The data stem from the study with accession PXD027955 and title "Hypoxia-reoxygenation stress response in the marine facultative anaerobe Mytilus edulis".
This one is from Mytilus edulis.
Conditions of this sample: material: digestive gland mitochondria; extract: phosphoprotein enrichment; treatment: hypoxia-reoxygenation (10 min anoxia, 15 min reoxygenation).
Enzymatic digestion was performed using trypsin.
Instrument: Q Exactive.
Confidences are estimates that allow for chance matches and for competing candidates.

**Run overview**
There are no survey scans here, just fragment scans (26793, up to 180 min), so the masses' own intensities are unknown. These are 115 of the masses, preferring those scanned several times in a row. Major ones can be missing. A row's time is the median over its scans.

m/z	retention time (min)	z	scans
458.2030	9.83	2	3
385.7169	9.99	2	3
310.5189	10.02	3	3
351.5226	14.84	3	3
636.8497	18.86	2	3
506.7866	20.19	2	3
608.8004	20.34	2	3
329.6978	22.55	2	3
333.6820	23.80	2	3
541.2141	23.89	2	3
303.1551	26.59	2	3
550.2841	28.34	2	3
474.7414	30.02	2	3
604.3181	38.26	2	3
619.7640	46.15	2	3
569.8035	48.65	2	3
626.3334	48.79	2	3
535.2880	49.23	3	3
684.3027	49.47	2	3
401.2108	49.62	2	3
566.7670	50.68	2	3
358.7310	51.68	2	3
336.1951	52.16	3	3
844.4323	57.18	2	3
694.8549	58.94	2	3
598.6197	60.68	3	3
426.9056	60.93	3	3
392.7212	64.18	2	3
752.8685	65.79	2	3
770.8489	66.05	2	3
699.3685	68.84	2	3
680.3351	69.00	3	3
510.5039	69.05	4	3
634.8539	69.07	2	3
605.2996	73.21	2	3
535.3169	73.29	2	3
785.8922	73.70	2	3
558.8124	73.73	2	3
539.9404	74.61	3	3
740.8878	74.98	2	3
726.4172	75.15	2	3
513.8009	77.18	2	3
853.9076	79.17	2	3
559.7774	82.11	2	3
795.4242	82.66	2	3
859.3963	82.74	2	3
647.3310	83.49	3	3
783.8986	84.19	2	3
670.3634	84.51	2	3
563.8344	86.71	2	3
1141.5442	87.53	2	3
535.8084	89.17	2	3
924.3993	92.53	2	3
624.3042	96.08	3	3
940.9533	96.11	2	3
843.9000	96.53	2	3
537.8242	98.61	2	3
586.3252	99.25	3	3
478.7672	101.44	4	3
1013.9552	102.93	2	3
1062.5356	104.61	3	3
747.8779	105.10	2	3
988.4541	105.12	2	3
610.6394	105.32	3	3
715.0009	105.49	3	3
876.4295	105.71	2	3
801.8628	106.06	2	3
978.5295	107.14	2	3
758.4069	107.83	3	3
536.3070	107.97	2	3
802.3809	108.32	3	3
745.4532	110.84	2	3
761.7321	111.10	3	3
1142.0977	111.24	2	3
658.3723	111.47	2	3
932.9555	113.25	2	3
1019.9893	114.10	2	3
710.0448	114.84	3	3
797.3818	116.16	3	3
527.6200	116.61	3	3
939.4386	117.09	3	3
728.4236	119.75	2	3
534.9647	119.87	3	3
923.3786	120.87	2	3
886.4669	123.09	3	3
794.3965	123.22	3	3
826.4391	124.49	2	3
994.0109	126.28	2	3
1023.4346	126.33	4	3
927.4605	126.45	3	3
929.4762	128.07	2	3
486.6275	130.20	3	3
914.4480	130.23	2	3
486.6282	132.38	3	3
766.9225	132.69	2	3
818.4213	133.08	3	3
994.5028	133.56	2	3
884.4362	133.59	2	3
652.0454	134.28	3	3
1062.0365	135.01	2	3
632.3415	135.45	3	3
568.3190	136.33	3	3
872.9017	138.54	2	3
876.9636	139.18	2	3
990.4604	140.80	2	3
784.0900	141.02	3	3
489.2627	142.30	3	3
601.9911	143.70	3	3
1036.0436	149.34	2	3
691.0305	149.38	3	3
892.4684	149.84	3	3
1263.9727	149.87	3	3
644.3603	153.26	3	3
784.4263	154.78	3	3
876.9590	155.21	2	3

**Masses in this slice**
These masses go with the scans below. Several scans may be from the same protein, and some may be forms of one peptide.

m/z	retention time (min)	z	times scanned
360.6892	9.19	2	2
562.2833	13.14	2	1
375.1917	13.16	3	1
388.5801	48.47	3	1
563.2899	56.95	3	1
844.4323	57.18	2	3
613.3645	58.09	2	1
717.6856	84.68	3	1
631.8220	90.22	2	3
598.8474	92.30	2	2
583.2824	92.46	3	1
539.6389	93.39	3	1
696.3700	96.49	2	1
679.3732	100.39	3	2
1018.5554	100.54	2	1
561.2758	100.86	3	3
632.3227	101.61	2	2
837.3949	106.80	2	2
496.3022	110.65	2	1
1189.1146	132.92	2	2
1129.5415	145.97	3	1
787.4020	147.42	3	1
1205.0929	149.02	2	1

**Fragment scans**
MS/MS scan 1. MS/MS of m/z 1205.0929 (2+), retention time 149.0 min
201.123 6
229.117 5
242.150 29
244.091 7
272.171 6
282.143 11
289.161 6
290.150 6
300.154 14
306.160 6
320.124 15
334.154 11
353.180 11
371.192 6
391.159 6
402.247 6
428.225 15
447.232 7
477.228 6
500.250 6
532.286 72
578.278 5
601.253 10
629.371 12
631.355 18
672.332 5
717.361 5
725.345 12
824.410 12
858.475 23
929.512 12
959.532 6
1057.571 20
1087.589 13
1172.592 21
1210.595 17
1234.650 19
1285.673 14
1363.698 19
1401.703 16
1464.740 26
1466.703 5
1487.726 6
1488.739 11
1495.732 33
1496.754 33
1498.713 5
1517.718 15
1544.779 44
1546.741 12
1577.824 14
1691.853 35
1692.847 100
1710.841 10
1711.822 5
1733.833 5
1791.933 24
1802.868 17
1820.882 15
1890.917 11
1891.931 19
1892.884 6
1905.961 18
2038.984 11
Possible identities:
1. EVAAFAQFGSDLDQATQNLLNR via the M+1 peak: 80%
2. EVAAFAQ(deam)FGSDLDQATQNLLNR: 10%
The 1 Da shift has two readings: isotope or deamidation.
Protein: ATP synthase subunit alpha (MEDL_55948, A0A8S3UNN8)
Annotation, assuming the first:
201.123: a2
229.117: b2
242.150: internal-VAA
282.143: b3-H2O
289.161: y2
290.150: internal-AAF
300.154: b3
353.180: b4-H2O
371.192: b4
402.247: y3
500.250: b5-H2O
629.371: y5
717.361: b7
858.475: y7
929.512: y8
1057.571: y9
1172.592: y10
1285.673: y11
1487.726: y13
1488.739: y13 M+1
1544.779: y14
1691.853: y15
1692.847: y15 M+1
1802.868: y16-NH3
1890.917: y17
1891.931: y17 M+1

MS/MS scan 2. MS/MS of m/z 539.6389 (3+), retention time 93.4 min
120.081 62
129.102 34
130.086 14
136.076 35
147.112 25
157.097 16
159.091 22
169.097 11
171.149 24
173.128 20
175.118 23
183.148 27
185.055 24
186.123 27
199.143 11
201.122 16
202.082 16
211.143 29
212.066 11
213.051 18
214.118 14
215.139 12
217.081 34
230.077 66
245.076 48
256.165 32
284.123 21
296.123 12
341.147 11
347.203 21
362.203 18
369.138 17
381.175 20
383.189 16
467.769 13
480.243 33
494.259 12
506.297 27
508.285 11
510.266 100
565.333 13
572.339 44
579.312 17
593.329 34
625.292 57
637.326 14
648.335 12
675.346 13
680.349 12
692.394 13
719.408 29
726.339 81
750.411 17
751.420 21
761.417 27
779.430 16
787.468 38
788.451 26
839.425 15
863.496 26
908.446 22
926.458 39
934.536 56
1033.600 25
Possible identities:
1. DNVGVVVFGNDKLIK: 90%
Protein: ATP synthase subunit alpha (MEDL_55948, A0A8S3UNN8)
Annotation:
120.081: imm. F
129.102: y1-H2O
130.086: y1-NH3
147.112: y1
202.082: a2
212.066: b2-H2O
213.051: b2-NH3
230.077: b2
256.165: internal-VGV
369.138: b4-NH3
467.769: y8²⁺
787.468: y7
934.536: y8
1033.600: y9

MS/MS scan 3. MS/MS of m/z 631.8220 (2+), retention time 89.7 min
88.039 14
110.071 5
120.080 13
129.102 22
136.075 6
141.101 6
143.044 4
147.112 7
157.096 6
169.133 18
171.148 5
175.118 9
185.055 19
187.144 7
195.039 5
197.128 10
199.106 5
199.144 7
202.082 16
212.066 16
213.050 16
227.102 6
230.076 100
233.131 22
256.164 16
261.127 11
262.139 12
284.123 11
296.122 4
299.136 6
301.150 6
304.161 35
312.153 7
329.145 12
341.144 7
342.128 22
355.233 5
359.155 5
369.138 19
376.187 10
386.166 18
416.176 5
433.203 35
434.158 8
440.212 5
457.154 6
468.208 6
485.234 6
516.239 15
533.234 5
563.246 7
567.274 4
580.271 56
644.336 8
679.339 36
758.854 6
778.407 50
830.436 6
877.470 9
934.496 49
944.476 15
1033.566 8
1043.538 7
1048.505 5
Relative to scan 2, this peptide measures about 354.27 Da lighter. Shared peaks include scan 2's b2 and y1. Moved by the same mass: scan 2's y7 to 433.203 (y4 here), y8 to 580.271 (y5 here), y9 to 679.339 (y6 here).
Possible identities:
1. DNVGVVVFGNDK: 99%
Protein: ATP synthase subunit alpha (MEDL_55948, A0A8S3UNN8)
Annotation:
88.039: a1
120.080: imm. F
129.102: y1-H2O
147.112: y1
157.096: internal-VG
171.148: internal-VV-CO
199.144: internal-VV
202.082: a2
212.066: b2-H2O
213.050: b2-NH3
230.076: b2
256.164: internal-VGV
262.139: y2
301.150: a3
329.145: b3
355.233: internal-VGVV
359.155: y3-NH3
369.138: b4-NH3
386.166: b4
416.176: y4-NH3
433.203: y4
468.208: b5-NH3
485.234: b5
563.246: y5-NH3
567.274: b6-NH3
580.271: y5
679.339: y6
778.407: y7
830.436: b8
877.470: y8
934.496: y9
1033.566: y10
Likely co-fragmented peptide: M(ox)LDPEDMVNSVKPDER (3+), giving y1 175.118, b2 261.127, y2 304.161, y4 516.239, y5 644.336, y8 944.476, y9 1043.538

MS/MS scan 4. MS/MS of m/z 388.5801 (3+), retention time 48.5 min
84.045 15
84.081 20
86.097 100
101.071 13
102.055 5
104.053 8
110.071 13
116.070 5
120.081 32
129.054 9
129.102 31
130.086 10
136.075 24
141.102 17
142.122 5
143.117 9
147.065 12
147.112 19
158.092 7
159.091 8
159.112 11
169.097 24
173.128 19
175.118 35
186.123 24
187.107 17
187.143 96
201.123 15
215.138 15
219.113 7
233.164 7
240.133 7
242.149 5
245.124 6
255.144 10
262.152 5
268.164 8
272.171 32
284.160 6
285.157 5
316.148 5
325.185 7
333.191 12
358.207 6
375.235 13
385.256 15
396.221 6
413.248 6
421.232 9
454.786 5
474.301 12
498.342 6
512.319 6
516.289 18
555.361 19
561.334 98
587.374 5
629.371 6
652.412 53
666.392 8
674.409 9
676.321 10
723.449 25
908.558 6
Possible identities:
1. VGVK(cam)APGIIPR: 90%
Protein: ATP synthase subunit alpha (MEDL_55948, A0A8S3UNN8)
Annotation:
86.097: imm. L/I
129.102: a2
158.092: y1-NH3
175.118: y1
255.144: y2-NH3
268.164: internal-PGI
272.171: y2
325.185: b7-NH3²⁺
385.256: y3
413.248: internal-GVK(cam)A
454.786: y8²⁺
498.342: y4
512.319: b5
555.361: y5
652.412: y6
666.392: b7
723.449: y7
908.558: y8

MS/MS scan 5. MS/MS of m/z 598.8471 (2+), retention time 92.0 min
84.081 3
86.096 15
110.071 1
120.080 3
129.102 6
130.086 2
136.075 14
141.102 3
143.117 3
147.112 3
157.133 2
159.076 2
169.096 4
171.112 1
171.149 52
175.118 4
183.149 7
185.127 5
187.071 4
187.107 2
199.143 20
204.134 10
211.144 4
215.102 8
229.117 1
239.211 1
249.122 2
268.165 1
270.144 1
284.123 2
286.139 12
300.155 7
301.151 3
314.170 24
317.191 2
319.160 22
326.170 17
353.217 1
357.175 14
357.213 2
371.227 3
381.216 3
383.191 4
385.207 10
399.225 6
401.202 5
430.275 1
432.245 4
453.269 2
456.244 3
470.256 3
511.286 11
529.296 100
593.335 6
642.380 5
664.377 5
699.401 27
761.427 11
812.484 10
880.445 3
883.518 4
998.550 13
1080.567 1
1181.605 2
Possible identities:
1. VVDALGIPIDGK: 99%
Protein: ATP synthase subunit alpha (MEDL_55948, A0A8S3UNN8)
Annotation:
84.081: imm. K-NH3
86.096: imm. L/I
129.102: y1-H2O
130.086: y1-NH3
143.117: internal-LG-CO
147.112: y1
159.076: internal-DA-CO
171.112: internal-LG
171.149: a2
183.149: internal-IP-CO
187.071: internal-DA
187.107: y2-NH3
199.143: b2
204.134: y2
211.144: internal-IP
215.102: internal-VD
229.117: internal-ID
268.165: internal-GIP
286.139: internal-VDA
300.155: internal-DAL
301.151: y3-H2O
314.170: b3
319.160: y3
326.170: internal-PID
357.175: internal-DALG
357.213: a4
383.191: internal-PIDG
385.207: b4
399.225: internal-VDAL
432.245: y4
511.286: y5-H2O
529.296: y5
642.380: y6
699.401: y7
812.484: y8
883.518: y9
998.550: y10
Likely co-fragmented peptide: LAEMPADSGYPAYLAAR (3+), giving y1 175.118, b2 185.127, y3 317.191, y4 430.275, y5 593.335, y6 664.377, y7 761.427

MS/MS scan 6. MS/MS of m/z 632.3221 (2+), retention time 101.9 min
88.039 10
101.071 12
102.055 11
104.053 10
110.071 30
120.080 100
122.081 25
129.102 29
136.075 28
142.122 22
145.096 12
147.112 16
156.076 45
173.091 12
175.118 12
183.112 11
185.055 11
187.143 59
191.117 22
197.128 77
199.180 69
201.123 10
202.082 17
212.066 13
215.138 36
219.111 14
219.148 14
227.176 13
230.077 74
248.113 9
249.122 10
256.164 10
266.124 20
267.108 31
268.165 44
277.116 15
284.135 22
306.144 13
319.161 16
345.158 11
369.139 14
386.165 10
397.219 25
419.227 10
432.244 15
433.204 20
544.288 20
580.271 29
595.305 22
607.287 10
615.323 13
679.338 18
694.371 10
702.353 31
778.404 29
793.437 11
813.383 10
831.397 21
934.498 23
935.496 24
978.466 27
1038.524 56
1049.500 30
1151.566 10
Possible identities:
1. ITAFESAFLQH: 99%
Protein: ATP synthase subunit alpha (MEDL_55948, A0A8S3UNN8)
Annotation:
101.071: imm. Q
102.055: imm. E
110.071: imm. H
120.080: imm. F
145.096: internal-TA-CO
156.076: y1
173.091: internal-TA
187.143: a2
191.117: internal-AF-CO
197.128: b2-H2O
215.138: b2
219.111: internal-AF
249.122: internal-FE-CO
266.124: y2-H2O
267.108: y2-NH3
268.165: b3-H2O
277.116: internal-FE
284.135: y2
306.144: internal-SAF
397.219: y3
419.227: internal-SAFL
544.288: y4
615.323: y5
702.353: y6
813.383: y7-H2O
831.397: y7
978.466: y8
1049.500: y9

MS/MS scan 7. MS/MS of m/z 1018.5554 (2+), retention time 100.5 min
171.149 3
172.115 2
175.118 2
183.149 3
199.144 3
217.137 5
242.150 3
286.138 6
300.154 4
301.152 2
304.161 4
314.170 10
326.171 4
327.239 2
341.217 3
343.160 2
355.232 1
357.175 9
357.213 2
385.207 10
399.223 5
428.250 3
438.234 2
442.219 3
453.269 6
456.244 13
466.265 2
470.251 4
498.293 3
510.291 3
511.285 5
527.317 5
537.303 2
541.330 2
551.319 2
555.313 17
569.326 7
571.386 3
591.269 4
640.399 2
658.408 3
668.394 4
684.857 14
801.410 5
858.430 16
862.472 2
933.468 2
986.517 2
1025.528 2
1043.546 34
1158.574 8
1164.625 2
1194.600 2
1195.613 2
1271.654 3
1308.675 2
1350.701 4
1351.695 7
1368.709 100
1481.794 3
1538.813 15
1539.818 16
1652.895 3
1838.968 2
Compared with scan 5, the neutral mass is about 839.42 Da heavier. Shared peaks include that scan's b2, b3 and b4. Shifted by that mass: scan 5's y1 to 986.517 (y9 here), y2 to 1043.546 (y10 here), y3 to 1158.574 (y11 here), y4 to 1271.654 (y12 here), y5 to 1368.709 (y13 here).
Possible identities:
1. VVDALGIPIDGKGPLGTEER: 99%
Protein: ATP synthase subunit alpha (MEDL_55948, A0A8S3UNN8)
Annotation:
171.149: a2
175.118: y1
199.144: b2
242.150: internal-ALG
286.138: internal-VDA
300.154: internal-DAL
301.152: internal-DGK
304.161: y2
314.170: b3
326.171: internal-PID
355.232: internal-ALGI
357.175: internal-DALG
357.213: a4
385.207: b4
399.223: internal-VDAL
498.293: b5
511.285: internal-PIDGK
527.317: a6
537.303: b6-H2O
555.313: b6
591.269: y5
640.399: a7
668.394: b7
684.857: y13²⁺
801.410: y7
858.430: y8
986.517: y9
1025.528: y10-H2O
1043.546: y10
1158.574: y11
1271.654: y12
1350.701: y13-H2O
1368.709: y13
1481.794: y14
1538.813: y15
1539.818: y15 M+1

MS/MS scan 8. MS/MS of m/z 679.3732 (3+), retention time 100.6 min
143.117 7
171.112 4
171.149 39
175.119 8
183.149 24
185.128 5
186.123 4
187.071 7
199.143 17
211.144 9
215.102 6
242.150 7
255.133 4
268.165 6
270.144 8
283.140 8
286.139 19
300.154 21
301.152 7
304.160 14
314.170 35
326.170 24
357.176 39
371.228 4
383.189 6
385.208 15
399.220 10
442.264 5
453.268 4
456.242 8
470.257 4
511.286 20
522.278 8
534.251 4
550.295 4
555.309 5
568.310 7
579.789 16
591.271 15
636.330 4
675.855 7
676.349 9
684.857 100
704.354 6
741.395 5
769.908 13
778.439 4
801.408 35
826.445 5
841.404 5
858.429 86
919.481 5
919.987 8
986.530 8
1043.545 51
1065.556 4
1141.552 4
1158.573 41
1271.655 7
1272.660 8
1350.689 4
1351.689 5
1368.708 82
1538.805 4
The same neutral mass as scan 7, in a different charge state and at about the same time. Recurring here: that scan's y8, y9, y10, y11, y12, y13, y13²⁺ and y15.
Possible identities:
1. VVDALGIPIDGKGPLGTEER: 99%
Protein: ATP synthase subunit alpha (MEDL_55948, A0A8S3UNN8)
Annotation:
143.117: internal-LG-CO
171.112: internal-LG
171.149: a2
175.119: y1
183.149: internal-IP-CO
185.128: internal-AL
186.123: internal-GK
187.071: internal-DA
199.143: b2
211.144: internal-IP
215.102: internal-VD
242.150: internal-ALG
268.165: internal-GIP
286.139: internal-VDA
300.154: internal-DAL
301.152: internal-DGK
304.160: y2
314.170: b3
326.170: internal-PID
357.176: internal-DALG
383.189: internal-PIDG
385.208: b4
399.220: internal-VDAL
511.286: internal-PIDGK
522.278: y10²⁺
534.251: y4
555.309: b6
568.310: internal-PIDGKG
579.789: y11²⁺
591.271: y5
636.330: y12²⁺
675.855: y13-H2O²⁺
676.349: y13-NH3²⁺
684.857: y13²⁺
704.354: y6
741.395: y14²⁺
769.908: y15²⁺
801.408: y7
826.445: y16²⁺
841.404: y8-NH3
858.429: y8
919.481: y18²⁺
919.987: y18²⁺ M+1
986.530: y9
1043.545: y10
1141.552: y11-NH3
1158.573: y11
1271.655: y12
1272.660: y12 M+1
1350.689: y13-H2O
1351.689: y13-NH3
1368.708: y13
1538.805: y15

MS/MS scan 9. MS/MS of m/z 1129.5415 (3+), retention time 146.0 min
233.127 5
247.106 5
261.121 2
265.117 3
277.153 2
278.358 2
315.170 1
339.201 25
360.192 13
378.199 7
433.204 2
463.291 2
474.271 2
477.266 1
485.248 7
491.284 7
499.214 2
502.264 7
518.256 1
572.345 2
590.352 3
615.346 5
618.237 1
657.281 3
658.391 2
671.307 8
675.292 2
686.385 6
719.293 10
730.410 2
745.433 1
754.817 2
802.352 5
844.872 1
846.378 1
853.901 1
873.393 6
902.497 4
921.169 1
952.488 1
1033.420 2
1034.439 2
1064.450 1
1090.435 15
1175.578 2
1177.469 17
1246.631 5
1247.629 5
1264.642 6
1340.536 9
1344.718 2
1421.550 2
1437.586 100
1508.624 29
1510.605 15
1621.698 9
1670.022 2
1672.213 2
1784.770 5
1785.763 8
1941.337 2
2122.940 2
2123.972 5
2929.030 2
Possible identities:
1. YTIIVSATASDAAPLQYLAPYSGC(cam)AMGEYFR: 99%
Protein: ATP synthase subunit alpha (MEDL_55948, A0A8S3UNN8)
Annotation:
233.127: internal-PY-CO
247.106: b2-H2O
261.121: internal-PY
265.117: b2
277.153: internal-YL
339.201: internal-PLQ
360.192: b3-H2O
378.199: b3
463.291: a4
485.248: y3
491.284: b4
502.264: internal-PLQY
572.345: b5-H2O
590.352: b5
615.346: internal-PLQYL
671.307: y5
686.385: internal-PLQYLA
719.293: y12²⁺
730.410: b7-H2O
754.817: y13²⁺
802.352: y6
873.393: y7
902.497: b9-H2O
1033.420: y8
1090.435: y9
1175.578: b12-H2O
1177.469: y10
1246.631: b13-H2O
1247.629: b13-H2O M+1
1264.642: b13
1340.536: y11
1437.586: y12
1508.624: y13
1621.698: y14
1784.770: y15
1785.763: y15 M+1
2122.940: y18

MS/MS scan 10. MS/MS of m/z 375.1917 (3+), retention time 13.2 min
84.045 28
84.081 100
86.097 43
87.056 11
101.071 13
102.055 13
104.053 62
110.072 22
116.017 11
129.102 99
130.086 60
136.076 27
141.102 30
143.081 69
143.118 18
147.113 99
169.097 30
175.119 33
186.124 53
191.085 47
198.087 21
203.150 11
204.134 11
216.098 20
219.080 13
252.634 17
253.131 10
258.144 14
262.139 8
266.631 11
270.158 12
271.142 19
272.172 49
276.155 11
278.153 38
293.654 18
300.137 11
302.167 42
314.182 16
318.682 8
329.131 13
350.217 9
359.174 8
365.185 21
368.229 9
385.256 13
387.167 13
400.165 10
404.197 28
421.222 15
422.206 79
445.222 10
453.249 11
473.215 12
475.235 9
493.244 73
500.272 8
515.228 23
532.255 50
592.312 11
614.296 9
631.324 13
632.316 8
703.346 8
Possible identities:
1. SMK(cam)QVAGSMK: 75%
2. none of these: 25%
Protein: ATP synthase subunit alpha (MEDL_55948, A0A8S3UNN8), if the peptide is right
Annotation:
84.045: imm. Q-NH3
84.081: imm. K-NH3
101.071: imm. Q
104.053: imm. M
129.102: y1-H2O
130.086: y1-NH3
147.113: y1
191.085: a2
198.087: internal-AGS-H2O
216.098: internal-AGS
219.080: b2
266.631: b4²⁺
278.153: y2
314.182: internal-K(cam)Q
365.185: y3
387.167: b3-NH3
404.197: b3
422.206: y4
445.222: internal-MK(cam)Q
453.249: y8²⁺
475.235: y5-H2O
493.244: y5
515.228: b4-NH3
532.255: b4
592.312: y6
614.296: b5-NH3
631.324: b5
703.346: y7-NH3

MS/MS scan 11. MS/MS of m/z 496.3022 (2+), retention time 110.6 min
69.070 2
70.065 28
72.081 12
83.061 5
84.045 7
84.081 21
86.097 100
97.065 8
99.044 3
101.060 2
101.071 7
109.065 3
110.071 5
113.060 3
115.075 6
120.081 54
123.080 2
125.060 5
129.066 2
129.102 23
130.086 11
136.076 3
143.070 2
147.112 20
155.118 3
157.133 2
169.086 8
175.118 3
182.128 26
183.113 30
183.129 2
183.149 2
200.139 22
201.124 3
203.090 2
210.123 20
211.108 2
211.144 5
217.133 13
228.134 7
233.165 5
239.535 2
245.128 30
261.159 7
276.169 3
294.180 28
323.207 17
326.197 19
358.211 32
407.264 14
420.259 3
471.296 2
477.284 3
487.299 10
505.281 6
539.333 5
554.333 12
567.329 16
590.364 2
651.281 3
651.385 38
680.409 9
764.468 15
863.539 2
Possible identities:
1. QVLPFLFK: 99%
Protein: NPFR (MEDL_15136, A0A8S3QUR0)
Annotation:
70.065: imm. P
72.081: imm. V
84.045: imm. Q-NH3
84.081: imm. K-NH3
86.097: imm. L/I
101.071: a1
120.081: imm. F
129.102: y1-H2O
130.086: y1-NH3
147.112: y1
183.149: internal-LP-CO
200.139: a2
210.123: b2-H2O
211.108: b2-NH3
211.144: internal-LP
217.133: internal-PF-CO
228.134: b2
233.165: internal-FL-CO
245.128: internal-PF
261.159: internal-FL
276.169: y2-H2O
294.180: y2
323.207: b3-H2O
326.197: y5²⁺
358.211: internal-LPF
407.264: y3
420.259: b4-H2O
471.296: internal-LPFL
487.299: parent-H2O²⁺
505.281: internal-PFLF
554.333: y4
567.329: b5-H2O
651.385: y5
680.409: b6-H2O
764.468: y6
863.539: y7

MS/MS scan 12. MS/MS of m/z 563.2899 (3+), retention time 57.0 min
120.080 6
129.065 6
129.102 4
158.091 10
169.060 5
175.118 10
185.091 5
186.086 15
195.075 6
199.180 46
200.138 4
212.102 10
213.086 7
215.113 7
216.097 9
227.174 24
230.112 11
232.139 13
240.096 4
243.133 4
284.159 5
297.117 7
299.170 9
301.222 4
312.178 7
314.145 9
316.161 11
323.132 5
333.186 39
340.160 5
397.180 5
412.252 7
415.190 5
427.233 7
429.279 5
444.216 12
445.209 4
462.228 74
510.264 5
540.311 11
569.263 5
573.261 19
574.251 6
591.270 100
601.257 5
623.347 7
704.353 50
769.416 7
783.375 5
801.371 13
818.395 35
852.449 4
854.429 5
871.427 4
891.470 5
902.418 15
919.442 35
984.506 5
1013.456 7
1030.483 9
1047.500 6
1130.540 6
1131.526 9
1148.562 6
Possible identities:
1. ILGQQTQTNLEETGR: 99%
Protein: ATP synthase subunit alpha (MEDL_55948, A0A8S3UNN8)
Annotation:
158.091: y1-NH3
175.118: y1
186.086: internal-GQ
199.180: a2
212.102: internal-QT-H2O
215.113: y2-NH3
216.097: internal-TN
227.174: b2
230.112: internal-QT
232.139: y2
243.133: internal-LE
299.170: internal-LGQ
314.145: internal-GQQ
316.161: y3-NH3
333.186: y3
412.252: b4
415.190: internal-GQQT
444.216: y4-H2O
462.228: y4
540.311: b5
573.261: y5-H2O
591.270: y5
623.347: b6-H2O
704.353: y6
769.416: b7
801.371: y7-NH3
818.395: y7
852.449: b8-H2O
902.418: y8-NH3
919.442: y8
984.506: b9
1030.483: y9-NH3
1047.500: y9
1130.540: y10-H2O
1131.526: y10-NH3

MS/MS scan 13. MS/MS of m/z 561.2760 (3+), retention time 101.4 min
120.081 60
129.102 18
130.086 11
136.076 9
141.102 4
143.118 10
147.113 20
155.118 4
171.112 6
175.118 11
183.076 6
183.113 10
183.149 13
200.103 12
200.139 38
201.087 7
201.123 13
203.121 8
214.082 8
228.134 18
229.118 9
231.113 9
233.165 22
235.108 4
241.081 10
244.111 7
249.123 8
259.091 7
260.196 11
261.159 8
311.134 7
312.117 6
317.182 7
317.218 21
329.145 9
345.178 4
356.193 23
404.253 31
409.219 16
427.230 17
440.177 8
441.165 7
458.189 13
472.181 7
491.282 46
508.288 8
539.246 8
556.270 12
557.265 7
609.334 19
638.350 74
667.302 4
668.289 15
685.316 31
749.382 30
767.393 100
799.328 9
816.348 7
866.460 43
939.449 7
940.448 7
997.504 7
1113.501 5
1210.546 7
Possible identities:
1. NIQAEEMVEFSSGLK: 99%
Protein: ATP synthase subunit alpha (MEDL_55948, A0A8S3UNN8)
Annotation:
120.081: imm. F
129.102: y1-H2O
130.086: y1-NH3
143.118: internal-GL-CO
147.113: y1
171.112: internal-GL
183.076: internal-AE-H2O
200.103: internal-QA
200.139: a2
201.087: internal-AE
201.123: internal-VE-CO
228.134: b2
229.118: internal-VE
235.108: internal-FS
241.081: internal-EE-H2O
259.091: internal-EE
260.196: y2
311.134: internal-QAE-H2O
317.218: y3
329.145: internal-QAE
345.178: internal-SSGL
356.193: b3
404.253: y4
409.219: b4-H2O
427.230: b4
458.189: internal-QAEE
491.282: y5
539.246: b5-NH3
556.270: b5
638.350: y6
667.302: b6-H2O
668.289: b6-NH3
685.316: b6
749.382: y7-H2O
767.393: y7
799.328: b7-NH3
816.348: b7
866.460: y8
997.504: y9

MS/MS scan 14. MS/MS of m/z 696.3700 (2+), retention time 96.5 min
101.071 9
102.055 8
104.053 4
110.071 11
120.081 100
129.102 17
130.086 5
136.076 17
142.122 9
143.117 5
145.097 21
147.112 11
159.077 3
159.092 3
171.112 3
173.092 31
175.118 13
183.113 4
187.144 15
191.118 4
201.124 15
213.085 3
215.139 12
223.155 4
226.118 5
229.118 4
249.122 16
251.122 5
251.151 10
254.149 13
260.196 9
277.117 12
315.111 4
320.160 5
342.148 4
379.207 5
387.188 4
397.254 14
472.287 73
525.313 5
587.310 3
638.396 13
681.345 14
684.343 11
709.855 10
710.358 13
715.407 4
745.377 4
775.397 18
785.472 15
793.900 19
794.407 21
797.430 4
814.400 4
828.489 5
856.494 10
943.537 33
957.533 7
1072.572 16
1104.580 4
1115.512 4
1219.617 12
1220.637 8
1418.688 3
Possible identities:
1. TAFESAFLQHIK: 99%
Protein: ATP synthase subunit alpha (MEDL_55948, A0A8S3UNN8)
Annotation:
101.071: imm. Q
102.055: imm. E
110.071: imm. H
120.081: imm. F
129.102: y1-H2O
130.086: y1-NH3
145.097: a2
147.112: y1
173.092: b2
260.196: y2
320.160: b3
379.207: internal-LQH
397.254: y3
525.313: y4
638.396: y5
785.472: y6
856.494: y7
943.537: y8
1072.572: y9
1115.512: b10-NH3

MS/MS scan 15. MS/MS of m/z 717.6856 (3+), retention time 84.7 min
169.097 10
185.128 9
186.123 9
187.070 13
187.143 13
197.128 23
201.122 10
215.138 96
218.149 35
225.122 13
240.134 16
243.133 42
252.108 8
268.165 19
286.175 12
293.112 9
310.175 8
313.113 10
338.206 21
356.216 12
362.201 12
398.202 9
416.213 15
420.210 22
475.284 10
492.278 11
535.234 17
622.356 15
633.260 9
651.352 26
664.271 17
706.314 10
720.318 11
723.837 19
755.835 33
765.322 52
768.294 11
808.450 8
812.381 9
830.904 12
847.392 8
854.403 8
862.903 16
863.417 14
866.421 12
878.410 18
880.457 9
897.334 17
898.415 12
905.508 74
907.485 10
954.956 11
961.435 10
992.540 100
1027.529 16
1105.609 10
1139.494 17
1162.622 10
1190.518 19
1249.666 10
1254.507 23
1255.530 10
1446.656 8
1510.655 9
Possible identities:
1. ELLATIAK(cam)DNM(ox)ITEDSDAK: 90%
Protein: ATP synthase subunit alpha (MEDL_55948, A0A8S3UNN8)
Annotation:
185.128: internal-LA
187.070: internal-DA
201.122: y2-NH3
215.138: a2
218.149: y2
225.122: b2-H2O
243.133: b2
268.165: internal-LAT-H2O
286.175: internal-LAT
338.206: b3-H2O
356.216: b3
420.210: y4
535.234: y5
664.271: y6
720.318: y12²⁺
723.837: y13-CH4SO²⁺
755.835: y13²⁺
765.322: y7
812.381: y14²⁺
830.904: y15-CH4SO²⁺
854.403: y15-NH3²⁺
862.903: y15²⁺
866.421: b15²⁺
878.410: y8
898.415: y16²⁺
954.956: y17²⁺
1139.494: y10
1190.518: y11-CH4SO
1254.507: y11
1446.656: y13-CH4SO
1510.655: y13

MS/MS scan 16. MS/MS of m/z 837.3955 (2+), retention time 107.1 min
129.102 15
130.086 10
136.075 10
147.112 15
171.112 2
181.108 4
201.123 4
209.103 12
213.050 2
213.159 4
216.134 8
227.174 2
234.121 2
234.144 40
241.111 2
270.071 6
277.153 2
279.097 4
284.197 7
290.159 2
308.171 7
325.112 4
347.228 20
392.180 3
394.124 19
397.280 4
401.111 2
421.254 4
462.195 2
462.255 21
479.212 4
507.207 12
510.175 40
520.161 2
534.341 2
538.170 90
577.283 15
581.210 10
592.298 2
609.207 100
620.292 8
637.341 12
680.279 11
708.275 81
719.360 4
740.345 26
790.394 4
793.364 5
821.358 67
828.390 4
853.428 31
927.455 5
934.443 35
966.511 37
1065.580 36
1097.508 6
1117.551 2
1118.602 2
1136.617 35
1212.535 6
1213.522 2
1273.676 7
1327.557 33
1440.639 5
Possible identities:
1. DN(-nh3)GMHAVIIYDDLSK: 70%
2. none of these: 30%
Protein: ATP synthase subunit alpha (MEDL_55948, A0A8S3UNN8), if the peptide is right
Annotation:
129.102: y1-H2O
130.086: y1-NH3
136.075: imm. Y
147.112: y1
171.112: internal-AV
181.108: internal-HA-CO
201.123: internal-LS
209.103: internal-HA
213.050: b2
213.159: internal-VI
216.134: y2-H2O
227.174: internal-II
234.144: y2
270.071: b3
277.153: internal-IY
279.097: internal-YD
284.197: internal-AVI
308.171: internal-HAV
347.228: y3
392.180: internal-IYD
394.124: internal-YDD
397.280: internal-AVII
401.111: b4
421.254: internal-HAVI
462.255: y4
507.207: internal-IYDD
510.175: a5
520.161: b5-H2O
538.170: b5
577.283: y5
581.210: a6
609.207: b6
637.341: y11²⁺
680.279: a7
708.275: b7
740.345: y6
793.364: a8
821.358: b8
828.390: parent-H2O²⁺
853.428: y7
934.443: b9
966.511: y8
1065.580: y9
1097.508: b10
1118.602: y10-H2O
1136.617: y10
1212.535: b11
1273.676: y11
1327.557: b12
1440.639: b13

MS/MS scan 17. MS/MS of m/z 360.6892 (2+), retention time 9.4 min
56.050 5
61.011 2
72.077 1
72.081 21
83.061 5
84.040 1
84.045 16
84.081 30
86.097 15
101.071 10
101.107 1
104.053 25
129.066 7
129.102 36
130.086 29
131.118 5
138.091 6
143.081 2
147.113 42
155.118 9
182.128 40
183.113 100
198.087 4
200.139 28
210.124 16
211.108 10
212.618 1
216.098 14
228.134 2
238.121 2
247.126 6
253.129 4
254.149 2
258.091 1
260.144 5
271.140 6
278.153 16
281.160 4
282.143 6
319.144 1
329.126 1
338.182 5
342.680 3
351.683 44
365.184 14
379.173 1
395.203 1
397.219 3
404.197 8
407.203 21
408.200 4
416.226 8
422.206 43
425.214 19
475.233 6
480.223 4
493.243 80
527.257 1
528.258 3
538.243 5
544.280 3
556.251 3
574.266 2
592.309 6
Possible identities:
1. QVAGSMK: 99%
Protein: ATP synthase subunit alpha (MEDL_55948, A0A8S3UNN8)
Annotation:
72.081: imm. V
84.045: imm. Q-NH3
84.081: imm. K-NH3
101.071: a1
101.107: imm. K
104.053: imm. M
129.066: internal-AG
129.102: y1-H2O
130.086: y1-NH3
147.113: y1
198.087: internal-AGS-H2O
200.139: a2
210.124: b2-H2O
211.108: b2-NH3
216.098: internal-AGS
228.134: b2
238.121: y5-H2O²⁺
247.126: y5²⁺
260.144: y2-H2O
278.153: y2
281.160: b3-H2O
282.143: b3-NH3
338.182: b4-H2O
351.683: parent-H2O²⁺
365.184: y3
404.197: y4-H2O
422.206: y4
425.214: b5-H2O
475.233: y5-H2O
493.243: y5
556.251: b6-H2O
574.266: b6
592.309: y6

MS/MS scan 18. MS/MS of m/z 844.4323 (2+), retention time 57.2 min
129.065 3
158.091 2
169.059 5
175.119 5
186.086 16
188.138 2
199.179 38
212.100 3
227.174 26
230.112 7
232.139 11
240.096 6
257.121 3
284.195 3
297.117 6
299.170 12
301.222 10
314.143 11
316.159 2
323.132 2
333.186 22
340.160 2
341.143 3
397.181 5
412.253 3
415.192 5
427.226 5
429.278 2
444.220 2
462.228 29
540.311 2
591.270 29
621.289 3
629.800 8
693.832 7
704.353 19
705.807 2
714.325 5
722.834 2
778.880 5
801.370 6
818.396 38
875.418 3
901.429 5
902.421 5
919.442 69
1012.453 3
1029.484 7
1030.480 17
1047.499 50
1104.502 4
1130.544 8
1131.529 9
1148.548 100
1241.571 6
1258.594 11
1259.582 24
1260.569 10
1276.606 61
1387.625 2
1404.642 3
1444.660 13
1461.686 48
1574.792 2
Same neutral mass as scan 12, in a different charge state and at about the same time. The peaks in common include scan 12's y2, y3, y4, y5, y6, y7, y8 and y9.
Possible identities:
1. ILGQQTQTNLEETGR: 99%
Protein: ATP synthase subunit alpha (MEDL_55948, A0A8S3UNN8)
Annotation:
158.091: y1-NH3
175.119: y1
186.086: internal-GQ
199.179: a2
212.100: internal-QT-H2O
227.174: b2
230.112: internal-QT
232.139: y2
257.121: internal-QQ
284.195: b3
299.170: internal-LGQ
314.143: internal-GQQ
316.159: y3-NH3
333.186: y3
412.253: b4
415.192: internal-GQQT
427.226: internal-LGQQ
444.220: y4-H2O
462.228: y4
540.311: b5
591.270: y5
629.800: y11-H2O²⁺
693.832: y12-H2O²⁺
704.353: y6
722.834: y13-NH3²⁺
778.880: y14-H2O²⁺
801.370: y7-NH3
818.396: y7
901.429: y8-H2O
902.421: y8-NH3
919.442: y8
1029.484: y9-H2O
1030.480: y9-NH3
1047.499: y9
1130.544: y10-H2O
1131.529: y10-NH3
1148.548: y10
1258.594: y11-H2O
1259.582: y11-NH3
1276.606: y11
1387.625: y12-NH3
1444.660: y13-NH3
1461.686: y13

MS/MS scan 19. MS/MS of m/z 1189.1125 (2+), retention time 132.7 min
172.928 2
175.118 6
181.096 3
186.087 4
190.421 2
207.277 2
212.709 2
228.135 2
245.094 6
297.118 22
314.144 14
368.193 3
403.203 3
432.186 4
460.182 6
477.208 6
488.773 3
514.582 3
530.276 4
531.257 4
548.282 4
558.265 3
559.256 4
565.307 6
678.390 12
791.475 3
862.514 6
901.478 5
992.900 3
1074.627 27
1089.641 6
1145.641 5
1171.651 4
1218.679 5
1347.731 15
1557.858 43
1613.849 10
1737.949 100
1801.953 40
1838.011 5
Possible identities:
1. QGQYVPM(ox)PIEEQVAIIYAGVR: 99%
Protein: ATP synthase subunit alpha (MEDL_55948, A0A8S3UNN8)
Annotation:
175.118: y1
186.087: b2
228.135: internal-QV
245.094: internal-PM(ox)
297.118: b3-NH3
314.144: b3
460.182: b4-NH3
477.208: b4
548.282: y5-NH3
558.265: b5-H2O
559.256: b5-NH3
565.307: y5
678.390: y6
791.475: y7
862.514: y8
901.478: y16²⁺
1089.641: y10
1218.679: y11
1347.731: y12
1557.858: y14
1737.949: y16-CH4SO
1801.953: y16

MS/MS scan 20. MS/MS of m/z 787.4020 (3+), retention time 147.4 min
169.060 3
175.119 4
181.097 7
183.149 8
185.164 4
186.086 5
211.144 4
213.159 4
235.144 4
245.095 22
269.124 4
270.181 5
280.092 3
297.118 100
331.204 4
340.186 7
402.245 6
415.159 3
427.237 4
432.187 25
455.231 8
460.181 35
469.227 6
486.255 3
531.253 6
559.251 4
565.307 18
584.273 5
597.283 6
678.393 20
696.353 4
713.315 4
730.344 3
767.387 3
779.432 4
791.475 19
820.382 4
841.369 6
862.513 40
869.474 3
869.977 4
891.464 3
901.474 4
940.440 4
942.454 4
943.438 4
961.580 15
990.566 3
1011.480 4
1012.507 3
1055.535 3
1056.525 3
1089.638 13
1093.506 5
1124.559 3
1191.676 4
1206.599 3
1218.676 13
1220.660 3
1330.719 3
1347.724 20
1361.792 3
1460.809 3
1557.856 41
Relative to scan 19, the neutral mass is about 17.03 Da lighter. The peaks in common include that scan's y6, y7, y8, y10, y11, y12, y14 and y16²⁺. Shifted by that mass: that scan's b2 to 169.060, b3 to 297.118, b4 to 460.181.
Possible identities:
1. (pyro)-QGQYVPM(ox)PIEEQVAIIYAGVR: 99%
Protein: ATP synthase subunit alpha (MEDL_55948, A0A8S3UNN8)
Annotation:
169.060: b2
175.119: y1
183.149: internal-PI-CO
186.086: internal-GQ
211.144: internal-PI
245.095: internal-PM(ox)
269.124: a3
280.092: b3-NH3
297.118: b3
331.204: y3
340.186: internal-PIE
402.245: y4
432.187: a4
455.231: internal-PM(ox)PI
460.181: b4
469.227: internal-PIEE
531.253: a5
559.251: b5
565.307: y5
584.273: internal-PM(ox)PIE
597.283: internal-PIEEQ
678.393: y6
696.353: internal-PIEEQV
713.315: internal-PM(ox)PIEE
779.432: y14²⁺
791.475: y7
862.513: y8
869.474: y16-CH4SO²⁺
869.977: y16-CH4SO²⁺ M+1
901.474: y16²⁺
961.580: y9
1089.638: y10
1218.676: y11
1347.724: y12
1460.809: y13
1557.856: y14

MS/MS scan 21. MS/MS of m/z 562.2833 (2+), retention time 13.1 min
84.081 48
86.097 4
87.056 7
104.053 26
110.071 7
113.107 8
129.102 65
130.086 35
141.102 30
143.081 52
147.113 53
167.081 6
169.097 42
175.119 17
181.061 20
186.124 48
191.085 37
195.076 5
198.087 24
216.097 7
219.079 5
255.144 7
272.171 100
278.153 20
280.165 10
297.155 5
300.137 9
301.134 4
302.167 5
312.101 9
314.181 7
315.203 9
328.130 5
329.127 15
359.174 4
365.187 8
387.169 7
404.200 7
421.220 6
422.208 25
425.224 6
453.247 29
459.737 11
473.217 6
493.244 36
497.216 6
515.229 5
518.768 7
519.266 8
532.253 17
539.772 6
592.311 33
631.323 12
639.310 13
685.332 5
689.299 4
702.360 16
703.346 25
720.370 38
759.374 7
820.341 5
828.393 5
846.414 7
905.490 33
Against scan 17, the neutral mass is about 403.19 Da heavier. Recurring here: scan 17's y1, y2, y3, y4, y5 and y6. Shifted by that mass: scan 17's b2 to 631.323 (b5 here).
Possible identities:
1. SMK(cam)QVAGSMK: 90%
Protein: ATP synthase subunit alpha (MEDL_55948, A0A8S3UNN8)
Annotation:
84.081: imm. K-NH3
104.053: imm. M
129.102: y1-H2O
130.086: y1-NH3
147.113: y1
191.085: a2
198.087: internal-AGS-H2O
216.097: internal-AGS
219.079: b2
278.153: y2
314.181: internal-K(cam)Q
365.187: y3
387.169: b3-NH3
404.200: b3
422.208: y4
453.247: y8²⁺
493.244: y5
515.229: b4-NH3
518.768: y9²⁺
519.266: y9²⁺ M+1
532.253: b4
592.311: y6
631.323: b5
685.332: b6-NH3
702.360: b6
703.346: y7-NH3
720.370: y7
759.374: b7
846.414: b8
905.490: y8

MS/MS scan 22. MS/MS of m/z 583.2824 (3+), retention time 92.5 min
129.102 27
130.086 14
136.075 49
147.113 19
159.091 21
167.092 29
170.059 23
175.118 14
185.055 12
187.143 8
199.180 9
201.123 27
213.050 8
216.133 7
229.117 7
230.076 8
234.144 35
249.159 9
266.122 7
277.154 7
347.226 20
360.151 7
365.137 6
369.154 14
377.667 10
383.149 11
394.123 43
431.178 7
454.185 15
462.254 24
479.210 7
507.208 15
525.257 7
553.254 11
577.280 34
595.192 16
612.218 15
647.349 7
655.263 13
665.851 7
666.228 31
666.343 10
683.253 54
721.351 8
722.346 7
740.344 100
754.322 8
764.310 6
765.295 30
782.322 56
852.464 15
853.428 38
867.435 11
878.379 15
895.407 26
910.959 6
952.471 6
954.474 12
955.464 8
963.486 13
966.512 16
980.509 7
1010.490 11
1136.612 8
Possible identities:
1. DNGMH(cam)AVIIYDDLSK: 90%
Protein: ATP synthase subunit alpha (MEDL_55948, A0A8S3UNN8)
Annotation:
129.102: y1-H2O
130.086: y1-NH3
136.075: imm. Y
147.113: y1
201.123: internal-LS
213.050: b2-NH3
216.133: y2-H2O
229.117: internal-DL
230.076: b2
234.144: y2
249.159: internal-IY-CO
266.122: internal-H(cam)A
277.154: internal-IY
347.226: y3
383.149: b7-NH3²⁺
394.123: internal-YDD
431.178: internal-DDLS
454.185: internal-GMH(cam)A
462.254: y4
507.208: internal-IYDD
577.280: y5
595.192: b5-NH3
612.218: b5
655.263: a6
665.851: y11²⁺
666.228: b6-NH3
683.253: b6
740.344: y6
764.310: b7-H2O
765.295: b7-NH3
782.322: b7
853.428: y7
878.379: b8-NH3
895.407: b8
966.512: y8
1136.612: y10

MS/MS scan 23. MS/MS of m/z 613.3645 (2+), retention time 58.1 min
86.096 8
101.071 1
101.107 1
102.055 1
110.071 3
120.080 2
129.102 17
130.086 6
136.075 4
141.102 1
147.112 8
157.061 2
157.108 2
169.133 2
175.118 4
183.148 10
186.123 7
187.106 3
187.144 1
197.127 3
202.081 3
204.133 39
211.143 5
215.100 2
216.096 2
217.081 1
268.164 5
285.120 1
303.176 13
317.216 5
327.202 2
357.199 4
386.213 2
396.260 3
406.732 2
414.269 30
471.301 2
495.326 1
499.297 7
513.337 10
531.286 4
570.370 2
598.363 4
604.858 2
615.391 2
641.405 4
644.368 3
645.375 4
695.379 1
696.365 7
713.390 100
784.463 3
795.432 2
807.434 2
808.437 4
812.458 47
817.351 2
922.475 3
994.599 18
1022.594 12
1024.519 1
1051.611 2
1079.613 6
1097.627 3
Possible identities:
1. RTGAIVDVPIGK: 99%
Protein: ATP synthase subunit alpha (MEDL_55948, A0A8S3UNN8)
Annotation:
86.096: imm. L/I
101.107: imm. K
129.102: y1-H2O
130.086: y1-NH3
147.112: y1
169.133: internal-VP-CO
183.148: internal-PI-CO
186.123: y2-H2O
187.106: y2-NH3
197.127: internal-VP
204.133: y2
211.143: internal-PI
215.100: internal-VD
268.164: internal-PIG
317.216: y3
357.199: b7²⁺
386.213: b4
396.260: y4-H2O
406.732: b8²⁺
414.269: y4
471.301: a5
499.297: b5
513.337: y5
570.370: a6
598.363: b6
695.379: b7-H2O
696.365: b7-NH3
713.390: b7
784.463: a8
795.432: b8-NH3
812.458: b8
994.599: a10
1022.594: b10
1051.611: y11-H2O
1079.613: b11

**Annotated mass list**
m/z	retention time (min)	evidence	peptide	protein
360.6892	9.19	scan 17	QVAGSMK	ATP synthase subunit alpha (A0A8S3UNN8)
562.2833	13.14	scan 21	SMK(cam)QVAGSMK	ATP synthase subunit alpha (A0A8S3UNN8)
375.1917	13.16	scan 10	SMK(cam)QVAGSMK (uncertain)	ATP synthase subunit alpha (A0A8S3UNN8), if the peptide is right
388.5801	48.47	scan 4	VGVK(cam)APGIIPR	ATP synthase subunit alpha (A0A8S3UNN8)
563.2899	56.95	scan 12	ILGQQTQTNLEETGR	ATP synthase subunit alpha (A0A8S3UNN8)
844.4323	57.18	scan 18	ILGQQTQTNLEETGR	ATP synthase subunit alpha (A0A8S3UNN8)
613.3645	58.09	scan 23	RTGAIVDVPIGK	ATP synthase subunit alpha (A0A8S3UNN8)
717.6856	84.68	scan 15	ELLATIAK(cam)DNM(ox)ITEDSDAK	ATP synthase subunit alpha (A0A8S3UNN8)
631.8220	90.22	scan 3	DNVGVVVFGNDK	ATP synthase subunit alpha (A0A8S3UNN8)
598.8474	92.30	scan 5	VVDALGIPIDGK	ATP synthase subunit alpha (A0A8S3UNN8)
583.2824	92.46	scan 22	DNGMH(cam)AVIIYDDLSK	ATP synthase subunit alpha (A0A8S3UNN8)
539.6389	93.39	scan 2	DNVGVVVFGNDKLIK	ATP synthase subunit alpha (A0A8S3UNN8)
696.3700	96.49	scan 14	TAFESAFLQHIK	ATP synthase subunit alpha (A0A8S3UNN8)
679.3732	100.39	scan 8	VVDALGIPIDGKGPLGTEER	ATP synthase subunit alpha (A0A8S3UNN8)
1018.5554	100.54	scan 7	VVDALGIPIDGKGPLGTEER	ATP synthase subunit alpha (A0A8S3UNN8)
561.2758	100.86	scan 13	NIQAEEMVEFSSGLK	ATP synthase subunit alpha (A0A8S3UNN8)
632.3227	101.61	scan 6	ITAFESAFLQH	ATP synthase subunit alpha (A0A8S3UNN8)
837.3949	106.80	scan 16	DN(-nh3)GMHAVIIYDDLSK (uncertain)	ATP synthase subunit alpha (A0A8S3UNN8), if the peptide is right
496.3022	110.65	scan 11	QVLPFLFK	NPFR (A0A8S3QUR0)
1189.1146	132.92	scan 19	QGQYVPM(ox)PIEEQVAIIYAGVR	ATP synthase subunit alpha (A0A8S3UNN8)
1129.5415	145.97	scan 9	YTIIVSATASDAAPLQYLAPYSGC(cam)AMGEYFR	ATP synthase subunit alpha (A0A8S3UNN8)
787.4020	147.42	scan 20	(pyro)-QGQYVPM(ox)PIEEQVAIIYAGVR	ATP synthase subunit alpha (A0A8S3UNN8)
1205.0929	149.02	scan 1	EVAAFAQFGSDLDQATQNLLNR via the M+1 peak (uncertain)	ATP synthase subunit alpha (A0A8S3UNN8)

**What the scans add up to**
- Scans 1, 2, 3, 4, 5, 6, 7, 8, 9, 12, 13, 14, 15, 17, 18, 19, 20, 21, 22 and 23: 17 peptides of ATP synthase subunit alpha (MEDL_55948, A0A8S3UNN8). These scans cover residues 57-71, 88-102, 111-125, 132-143, 149-168, 171-181, 270-315, 424-433, 441-462, 472-492, 503-515 and 520-538 of its 552 residues. Scans 10 and 16 may belong here too.